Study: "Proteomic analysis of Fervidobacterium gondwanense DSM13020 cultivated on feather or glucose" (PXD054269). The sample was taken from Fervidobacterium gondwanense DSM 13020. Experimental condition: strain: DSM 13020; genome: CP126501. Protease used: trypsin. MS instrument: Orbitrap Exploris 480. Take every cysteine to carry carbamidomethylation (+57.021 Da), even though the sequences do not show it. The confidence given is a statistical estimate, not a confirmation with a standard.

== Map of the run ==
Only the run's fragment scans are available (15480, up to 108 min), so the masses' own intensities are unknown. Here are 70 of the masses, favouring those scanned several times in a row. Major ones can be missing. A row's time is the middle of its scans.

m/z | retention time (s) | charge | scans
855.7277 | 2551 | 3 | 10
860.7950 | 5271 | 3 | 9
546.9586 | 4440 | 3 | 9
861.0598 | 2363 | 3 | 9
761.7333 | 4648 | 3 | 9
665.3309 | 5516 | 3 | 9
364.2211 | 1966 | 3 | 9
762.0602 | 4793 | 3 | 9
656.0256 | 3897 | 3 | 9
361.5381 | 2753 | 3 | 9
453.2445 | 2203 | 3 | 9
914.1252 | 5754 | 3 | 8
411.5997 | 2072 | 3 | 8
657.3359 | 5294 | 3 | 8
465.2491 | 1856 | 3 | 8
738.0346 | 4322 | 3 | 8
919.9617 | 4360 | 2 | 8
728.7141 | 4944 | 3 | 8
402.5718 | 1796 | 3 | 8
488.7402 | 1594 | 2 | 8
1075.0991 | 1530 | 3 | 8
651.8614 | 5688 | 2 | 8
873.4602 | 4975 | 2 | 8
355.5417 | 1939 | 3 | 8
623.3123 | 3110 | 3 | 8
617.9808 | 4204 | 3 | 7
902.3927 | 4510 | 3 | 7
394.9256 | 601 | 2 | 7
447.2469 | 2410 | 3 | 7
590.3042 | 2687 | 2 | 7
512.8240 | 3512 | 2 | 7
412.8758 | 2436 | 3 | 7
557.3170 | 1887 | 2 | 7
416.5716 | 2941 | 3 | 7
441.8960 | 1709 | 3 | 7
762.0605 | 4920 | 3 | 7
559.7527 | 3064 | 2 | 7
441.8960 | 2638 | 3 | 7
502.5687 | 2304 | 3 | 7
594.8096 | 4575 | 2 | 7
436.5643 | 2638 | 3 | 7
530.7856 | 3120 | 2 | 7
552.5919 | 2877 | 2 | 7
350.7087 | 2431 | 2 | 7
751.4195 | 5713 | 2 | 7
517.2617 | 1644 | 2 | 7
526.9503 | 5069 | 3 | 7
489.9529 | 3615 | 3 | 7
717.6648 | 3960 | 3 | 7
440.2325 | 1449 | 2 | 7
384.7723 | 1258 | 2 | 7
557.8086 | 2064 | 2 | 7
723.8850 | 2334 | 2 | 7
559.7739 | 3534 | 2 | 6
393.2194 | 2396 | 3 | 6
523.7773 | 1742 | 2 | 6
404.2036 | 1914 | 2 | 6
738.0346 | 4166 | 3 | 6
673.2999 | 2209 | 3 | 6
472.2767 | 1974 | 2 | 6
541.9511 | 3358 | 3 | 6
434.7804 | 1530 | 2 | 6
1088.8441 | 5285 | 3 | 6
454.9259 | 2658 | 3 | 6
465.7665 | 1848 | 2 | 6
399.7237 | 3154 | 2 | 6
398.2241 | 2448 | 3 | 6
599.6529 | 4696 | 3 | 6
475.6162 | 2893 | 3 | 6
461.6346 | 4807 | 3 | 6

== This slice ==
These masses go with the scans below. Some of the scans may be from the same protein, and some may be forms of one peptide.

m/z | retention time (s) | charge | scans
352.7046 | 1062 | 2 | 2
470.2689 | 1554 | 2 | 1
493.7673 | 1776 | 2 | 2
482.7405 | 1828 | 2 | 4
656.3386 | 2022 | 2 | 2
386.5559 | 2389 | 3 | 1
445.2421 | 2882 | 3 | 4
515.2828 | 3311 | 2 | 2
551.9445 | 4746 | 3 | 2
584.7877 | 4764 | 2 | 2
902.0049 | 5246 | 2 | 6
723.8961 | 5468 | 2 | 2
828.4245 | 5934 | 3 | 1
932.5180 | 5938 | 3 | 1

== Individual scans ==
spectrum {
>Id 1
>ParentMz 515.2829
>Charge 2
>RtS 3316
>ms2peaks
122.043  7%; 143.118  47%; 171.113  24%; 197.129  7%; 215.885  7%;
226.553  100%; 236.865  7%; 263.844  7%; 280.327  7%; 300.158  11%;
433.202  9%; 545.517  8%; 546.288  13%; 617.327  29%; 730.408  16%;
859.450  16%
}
Fragment annotation: y3 +EER 433.202; y4 +L 546.288; y5 +A 617.327; y6 +L 730.408; y7 +E 859.450; b2 +GI 171.113; b3 +E 300.158; a2 143.118
Proposed peptides: {"GIELALEER": "99%"}
Source protein: Amino acid/amide ABC transporter substrate-binding protein, HAAT family (SAMN02745226_01630, A0A1M7T6Y7)

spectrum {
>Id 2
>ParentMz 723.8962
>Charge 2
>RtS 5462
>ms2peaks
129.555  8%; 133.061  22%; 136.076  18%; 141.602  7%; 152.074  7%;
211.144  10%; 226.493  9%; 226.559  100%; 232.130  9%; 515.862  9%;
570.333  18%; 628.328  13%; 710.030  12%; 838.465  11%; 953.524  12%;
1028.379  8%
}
Fragment annotation: y1 +N 133.061; y2 +V 232.130; b6 628.328; b8 +PL 838.465; imm. Y 136.076
Proposed peptides: {"LASENIPLIYTVN": "90%"}
Source protein: Peptide/nickel transport system substrate-binding protein (SAMN02745226_00411, A0A1M7S0N2)

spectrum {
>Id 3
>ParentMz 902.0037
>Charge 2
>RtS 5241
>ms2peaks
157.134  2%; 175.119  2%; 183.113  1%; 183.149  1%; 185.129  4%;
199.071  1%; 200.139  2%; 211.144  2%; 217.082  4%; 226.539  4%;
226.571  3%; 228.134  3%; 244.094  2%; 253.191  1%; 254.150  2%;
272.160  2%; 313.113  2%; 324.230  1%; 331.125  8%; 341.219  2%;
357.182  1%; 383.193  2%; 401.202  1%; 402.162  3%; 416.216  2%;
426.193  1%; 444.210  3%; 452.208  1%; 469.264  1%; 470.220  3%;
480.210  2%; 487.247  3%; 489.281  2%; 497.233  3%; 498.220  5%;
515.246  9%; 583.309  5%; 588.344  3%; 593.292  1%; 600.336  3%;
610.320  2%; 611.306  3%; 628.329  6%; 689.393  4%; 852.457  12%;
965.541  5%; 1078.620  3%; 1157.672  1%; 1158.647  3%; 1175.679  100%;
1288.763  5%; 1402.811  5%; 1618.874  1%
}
Against scan 2, the neutral mass is about 356.21 Da heavier. The peaks in common include scan 2's b6. Shifted by that mass: scan 2's y1 to 489.281 (y4 here), y2 to 588.344 (y5 here).
Fragment annotation: y1 +R 175.119; y4 +NSL 489.281; y5 +V 588.344; y6 +T 689.393; y7 +Y 852.457; y8 +I 965.541; y9 +L 1078.620; y10 +P 1175.679; y11 +I 1288.763; y12 +N 1402.811; y14 +SE 1618.874; b2 +LA 185.129; b3 +S 272.160; b4 +E 401.202; b5 +N 515.246; b6 +I 628.329; y10-H2O 1157.672; y10-NH3 1158.647; b3-H2O 254.150; b4-H2O 383.193; b5-H2O 497.233; b5-NH3 498.220; b6-H2O 610.320; b6-NH3 611.306; a2 157.134; a5 487.247; a6 600.336; internal IP-CO 183.149; internal SE-H2O 199.071; internal NI-CO 200.139; internal IP 211.144; internal SE 217.082; internal NI 228.134; internal EN 244.094; internal SEN-H2O 313.113; internal IPL 324.230; internal SEN 331.125; internal ASEN 402.162; internal SENI 444.210
Proposed peptides: {"LASENIPLIYTVNSLR": "99%"}
Source protein: Peptide/nickel transport system substrate-binding protein (SAMN02745226_00411, A0A1M7S0N2)

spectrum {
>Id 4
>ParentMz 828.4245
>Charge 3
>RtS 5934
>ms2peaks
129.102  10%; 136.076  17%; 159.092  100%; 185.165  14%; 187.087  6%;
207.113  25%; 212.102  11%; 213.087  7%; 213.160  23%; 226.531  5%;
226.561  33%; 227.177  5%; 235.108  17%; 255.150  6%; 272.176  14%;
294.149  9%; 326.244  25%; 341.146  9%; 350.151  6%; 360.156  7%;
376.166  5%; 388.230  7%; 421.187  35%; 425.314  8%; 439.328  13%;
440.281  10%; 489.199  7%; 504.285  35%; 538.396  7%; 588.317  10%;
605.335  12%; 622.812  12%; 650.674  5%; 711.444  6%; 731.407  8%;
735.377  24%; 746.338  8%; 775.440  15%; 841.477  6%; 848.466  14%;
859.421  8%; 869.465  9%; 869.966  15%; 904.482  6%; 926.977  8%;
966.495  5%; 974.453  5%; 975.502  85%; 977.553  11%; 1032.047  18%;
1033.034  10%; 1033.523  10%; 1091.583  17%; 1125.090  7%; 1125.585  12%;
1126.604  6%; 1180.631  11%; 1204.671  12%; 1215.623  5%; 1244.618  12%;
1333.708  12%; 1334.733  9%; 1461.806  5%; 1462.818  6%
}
Fragment annotation: y3 +NVR 388.230; y6 +FAE 735.377; y7 +I 848.466; y9 +DK 1091.583; y10 +I 1204.671; y11 +E 1333.708; y12 +K 1461.806; y12++ 731.407; y14++ +FE 869.465; y15++ +D 926.977; y16++ +P 975.502; y17++ +L 1032.047; y18++ +W 1125.090; b2 +AY 235.108; b3 +W 421.187; y16-H2O++ 966.495; a2 207.113; internal PD 213.087; internal YW 350.151; internal PDF 360.156; internal PDFE 489.199; internal DKIF 504.285; internal PDFEKE 746.338; imm. Y 136.076; imm. W 159.092; y14++ 13C 869.966; y18++ 13C 1125.585; y12 13C 1462.818
Proposed peptides: {"AYWLPDFEKEIDKIFAENVR": "99%"}
Source protein: Peptide/nickel transport system substrate-binding protein (SAMN02745226_00411, A0A1M7S0N2)

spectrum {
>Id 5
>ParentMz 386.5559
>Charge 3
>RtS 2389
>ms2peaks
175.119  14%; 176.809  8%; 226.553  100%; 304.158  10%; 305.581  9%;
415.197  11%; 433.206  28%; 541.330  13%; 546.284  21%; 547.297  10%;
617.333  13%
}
Compared with scan 1, this peptide measures about 128.09 Da heavier. Shared peaks include that scan's y3, y4 and y5.
Fragment annotation: y1 +R 175.119; y2 +E 304.158; y3 +E 433.206; y4 +L 546.284; y5 +A 617.333; b5 541.330; y3-H2O 415.197
Proposed peptides: {"KGIELALEER": "99%"}
Source protein: Amino acid/amide ABC transporter substrate-binding protein, HAAT family (SAMN02745226_01630, A0A1M7T6Y7)

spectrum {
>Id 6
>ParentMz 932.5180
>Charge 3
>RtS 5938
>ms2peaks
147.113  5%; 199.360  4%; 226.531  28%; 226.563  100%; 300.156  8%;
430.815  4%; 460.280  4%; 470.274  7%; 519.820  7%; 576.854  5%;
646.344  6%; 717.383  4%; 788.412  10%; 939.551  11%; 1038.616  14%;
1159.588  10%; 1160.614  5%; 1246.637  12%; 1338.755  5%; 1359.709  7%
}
Fragment annotation: y1 +K 147.113; y4 +IAE 460.280; y6 +GE 646.344; y7 +A 717.383; y8 +A 788.412; y12 1159.588; y13 +S 1246.637; y14 +I 1359.709; b9 939.551; b9++ 470.274; b10 +V 1038.616; b10++ 519.820; internal IGE 300.156
Proposed peptides: {"LIDKEGVIAVIGEVISGNSIAAGEIAEK": "90%"}
Source protein: Amino acid/amide ABC transporter substrate-binding protein, HAAT family (SAMN02745226_01630, A0A1M7T6Y7)

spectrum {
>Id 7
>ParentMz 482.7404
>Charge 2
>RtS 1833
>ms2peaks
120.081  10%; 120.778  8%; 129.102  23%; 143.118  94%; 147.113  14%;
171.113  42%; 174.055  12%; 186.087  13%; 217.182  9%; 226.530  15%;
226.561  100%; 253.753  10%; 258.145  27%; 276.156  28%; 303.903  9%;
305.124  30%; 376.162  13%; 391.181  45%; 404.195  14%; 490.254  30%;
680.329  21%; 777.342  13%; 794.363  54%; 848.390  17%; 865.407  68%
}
Fragment annotation: y1 +K 147.113; y2 +E 276.156; y3 +D 391.181; y4 +V 490.254; y5 +W[+3.9949] 680.329; y6 +N 794.363; y7 +A 865.407; b2 +VA 171.113; y1-H2O 129.102; y2-H2O 258.145; y6-NH3 777.342; y7-NH3 848.390; a2 143.118; internal AN 186.087; internal NW[+3.9949] 305.124; internal ANW[+3.9949] 376.162; internal NW[+3.9949]V 404.195
Proposed peptides: {"VANW[+3.9949]VDEK": "90%"}
Source protein: Peptide/nickel transport system substrate-binding protein (SAMN02745226_00411, A0A1M7S0N2)

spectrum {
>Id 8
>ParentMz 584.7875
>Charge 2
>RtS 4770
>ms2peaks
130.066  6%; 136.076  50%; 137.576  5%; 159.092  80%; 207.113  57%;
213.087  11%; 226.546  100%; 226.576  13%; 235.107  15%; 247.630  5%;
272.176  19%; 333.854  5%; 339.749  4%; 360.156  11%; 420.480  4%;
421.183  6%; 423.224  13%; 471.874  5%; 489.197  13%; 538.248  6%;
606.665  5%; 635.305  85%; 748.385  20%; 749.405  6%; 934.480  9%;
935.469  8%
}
Fragment annotation: y3 +FEK 423.224; y4 +D 538.248; y5 +P 635.305; y6 +L 748.385; y7 +W 934.480; b2 +AY 235.107; b3 +W 421.183; a2 207.113; internal PD 213.087; internal PDF 360.156; internal PDFE 489.197; imm. Y 136.076; imm. W 159.092
Proposed peptides: {"AYWLPDFEK": "99%"}
Source protein: Peptide/nickel transport system substrate-binding protein (SAMN02745226_00411, A0A1M7S0N2)

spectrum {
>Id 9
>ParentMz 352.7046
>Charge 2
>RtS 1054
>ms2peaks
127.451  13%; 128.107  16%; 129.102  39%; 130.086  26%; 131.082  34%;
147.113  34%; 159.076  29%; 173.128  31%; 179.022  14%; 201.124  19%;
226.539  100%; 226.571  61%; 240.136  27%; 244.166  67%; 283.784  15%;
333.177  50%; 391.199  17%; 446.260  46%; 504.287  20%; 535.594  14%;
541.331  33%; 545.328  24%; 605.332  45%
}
Fragment annotation: y1 +K 147.113; y3 +GE 333.177; y4 +L 446.260; y5 +V 545.328; b2 +GT 159.076; y1-H2O 129.102; y1-NH3 130.086; b3-H2O 240.136; a2 131.082
Proposed peptides: {"GTVLGEK with an M+1 precursor": "85%", "ASVTTPK with an M+1 precursor": "10%"}
More than one peptide fits the precursor and some of the fragments.
Source protein: Amino acid/amide ABC transporter substrate-binding protein, HAAT family (SAMN02745226_01630, A0A1M7T6Y7)

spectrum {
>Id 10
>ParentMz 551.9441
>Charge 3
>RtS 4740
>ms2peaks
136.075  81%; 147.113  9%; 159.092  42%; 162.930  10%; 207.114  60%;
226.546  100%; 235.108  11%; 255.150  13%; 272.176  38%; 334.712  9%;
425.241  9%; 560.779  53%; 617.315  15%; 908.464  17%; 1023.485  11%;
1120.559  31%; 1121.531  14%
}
Against scan 8, this peptide measures about 485.25 Da heavier. Recurring here: scan 8's b2. Shifted by that mass: that scan's y3 to 908.464 (y7 here), y4 to 1023.485 (y8 here), y5 to 1120.559 (y9 here).
Fragment annotation: y1 +K 147.113; y7 908.464; y8 +D 1023.485; y9 +P 1120.559; y9++ 560.779; y10++ +L 617.315; b2 +AY 235.108; a2 207.114; imm. Y 136.075; imm. W 159.092
Proposed peptides: {"AYWLPDFEKEIDK": "99%"}
Source protein: Peptide/nickel transport system substrate-binding protein (SAMN02745226_00411, A0A1M7S0N2)

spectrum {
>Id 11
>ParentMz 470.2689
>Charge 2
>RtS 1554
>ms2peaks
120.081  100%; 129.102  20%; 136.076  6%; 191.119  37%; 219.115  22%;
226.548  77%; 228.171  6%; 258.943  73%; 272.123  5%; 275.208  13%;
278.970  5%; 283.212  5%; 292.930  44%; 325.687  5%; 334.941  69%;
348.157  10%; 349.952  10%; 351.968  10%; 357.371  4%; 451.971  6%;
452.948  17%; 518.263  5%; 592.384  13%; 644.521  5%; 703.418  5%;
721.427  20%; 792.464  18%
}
Fragment annotation: y2 +KK 275.208; y5 +AFV 592.384; y6 +E 721.427; y7 +A 792.464; b2 +FA 219.115; b3 +E 348.157; y1-H2O 129.102; y6-H2O 703.418; a2 191.119; internal AEA 272.123; imm. F 120.081
Proposed peptides: {"FAEAFVKK": "99%"}
Source protein: Amino acid/amide ABC transporter substrate-binding protein, HAAT family (SAMN02745226_01630, A0A1M7T6Y7)

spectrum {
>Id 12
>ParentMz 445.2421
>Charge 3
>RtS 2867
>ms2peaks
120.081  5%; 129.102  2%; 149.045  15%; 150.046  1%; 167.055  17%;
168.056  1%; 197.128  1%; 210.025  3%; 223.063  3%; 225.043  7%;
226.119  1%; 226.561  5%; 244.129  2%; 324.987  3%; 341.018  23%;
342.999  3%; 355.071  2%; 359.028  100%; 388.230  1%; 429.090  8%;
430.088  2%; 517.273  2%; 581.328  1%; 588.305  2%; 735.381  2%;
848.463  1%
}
Relative to scan 4, the neutral mass is about 1149.55 Da lighter. The peaks in common include scan 4's y3, y6 and y7.
Fragment annotation: y3 +NVR 388.230; y4 +E 517.273; y5 +A 588.305; y6 +F 735.381; y7 +I 848.463; b5-H2O 581.328; imm. F 120.081
Proposed peptides: {"EIDKIFAENVR": "90%"}
Source protein: Peptide/nickel transport system substrate-binding protein (SAMN02745226_00411, A0A1M7S0N2)

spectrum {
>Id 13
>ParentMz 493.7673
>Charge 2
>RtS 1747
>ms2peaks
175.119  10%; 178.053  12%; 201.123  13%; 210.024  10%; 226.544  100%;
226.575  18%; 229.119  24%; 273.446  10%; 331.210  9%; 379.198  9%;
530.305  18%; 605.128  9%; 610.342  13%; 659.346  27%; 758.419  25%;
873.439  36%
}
Fragment annotation: y1 +R 175.119; y3 +GV 331.210; y5 +QA 530.305; y6 +E 659.346; y7 +V 758.419; y8 +D 873.439; b2 +ID 229.119; a2 201.123
Proposed peptides: {"IDVEQAGVR": "99%"}
Source protein: TldD protein (SAMN02745226_00397, A0A1M7S0H9)

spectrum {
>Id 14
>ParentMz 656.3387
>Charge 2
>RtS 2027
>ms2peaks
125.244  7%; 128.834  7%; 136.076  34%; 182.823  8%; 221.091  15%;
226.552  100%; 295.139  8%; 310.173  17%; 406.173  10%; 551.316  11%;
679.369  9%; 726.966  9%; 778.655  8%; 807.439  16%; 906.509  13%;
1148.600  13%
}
Fragment annotation: y2 +YK 310.173; y4 +LQ 551.316; y5 +Q 679.369; y6 +Q 807.439; y7 +V 906.509; y10 +GGQ 1148.600; b2 +YG 221.091; b4 +GQ 406.173; imm. Y 136.076
Proposed peptides: {"YGGQVQQLQYK": "99%"}
Source protein: Amino acid/amide ABC transporter substrate-binding protein, HAAT family (SAMN02745226_01630, A0A1M7T6Y7)

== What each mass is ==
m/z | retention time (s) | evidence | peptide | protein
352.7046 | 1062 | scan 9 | GTVLGEK with an M+1 precursor | Amino acid/amide ABC transporter substrate-binding protein, HAAT family (A0A1M7T6Y7)
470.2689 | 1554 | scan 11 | FAEAFVKK | Amino acid/amide ABC transporter substrate-binding protein, HAAT family (A0A1M7T6Y7)
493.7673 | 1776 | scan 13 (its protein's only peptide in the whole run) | IDVEQAGVR | TldD protein (A0A1M7S0H9) (rests on one peptide)
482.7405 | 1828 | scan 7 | VANW[+3.9949]VDEK | Peptide/nickel transport system substrate-binding protein (A0A1M7S0N2)
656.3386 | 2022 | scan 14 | YGGQVQQLQYK | Amino acid/amide ABC transporter substrate-binding protein, HAAT family (A0A1M7T6Y7)
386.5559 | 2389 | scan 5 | KGIELALEER | Amino acid/amide ABC transporter substrate-binding protein, HAAT family (A0A1M7T6Y7)
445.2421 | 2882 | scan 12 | EIDKIFAENVR | Peptide/nickel transport system substrate-binding protein (A0A1M7S0N2)
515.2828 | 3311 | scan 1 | GIELALEER | Amino acid/amide ABC transporter substrate-binding protein, HAAT family (A0A1M7T6Y7)
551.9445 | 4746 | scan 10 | AYWLPDFEKEIDK | Peptide/nickel transport system substrate-binding protein (A0A1M7S0N2)
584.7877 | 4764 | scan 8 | AYWLPDFEK | Peptide/nickel transport system substrate-binding protein (A0A1M7S0N2)
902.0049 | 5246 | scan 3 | LASENIPLIYTVNSLR | Peptide/nickel transport system substrate-binding protein (A0A1M7S0N2)
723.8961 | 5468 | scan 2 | LASENIPLIYTVN | Peptide/nickel transport system substrate-binding protein (A0A1M7S0N2)
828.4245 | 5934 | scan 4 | AYWLPDFEKEIDKIFAENVR | Peptide/nickel transport system substrate-binding protein (A0A1M7S0N2)
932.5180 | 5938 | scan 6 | LIDKEGVIAVIGEVISGNSIAAGEIAEK | Amino acid/amide ABC transporter substrate-binding protein, HAAT family (A0A1M7T6Y7)

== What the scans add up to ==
- Scans 1, 5, 6, 9, 11 and 14: 6 peptides of Amino acid/amide ABC transporter substrate-binding protein, HAAT family (SAMN02745226_01630, A0A1M7T6Y7). These scans cover residues 44-60, 82-109, 183-193 and 280-287 of its 373 residues.
- Scans 2, 3, 4, 7, 8, 10 and 12: 7 peptides of Peptide/nickel transport system substrate-binding protein (SAMN02745226_00411, A0A1M7S0N2). These scans cover residues 488-515 and 532-547 of its 577 residues.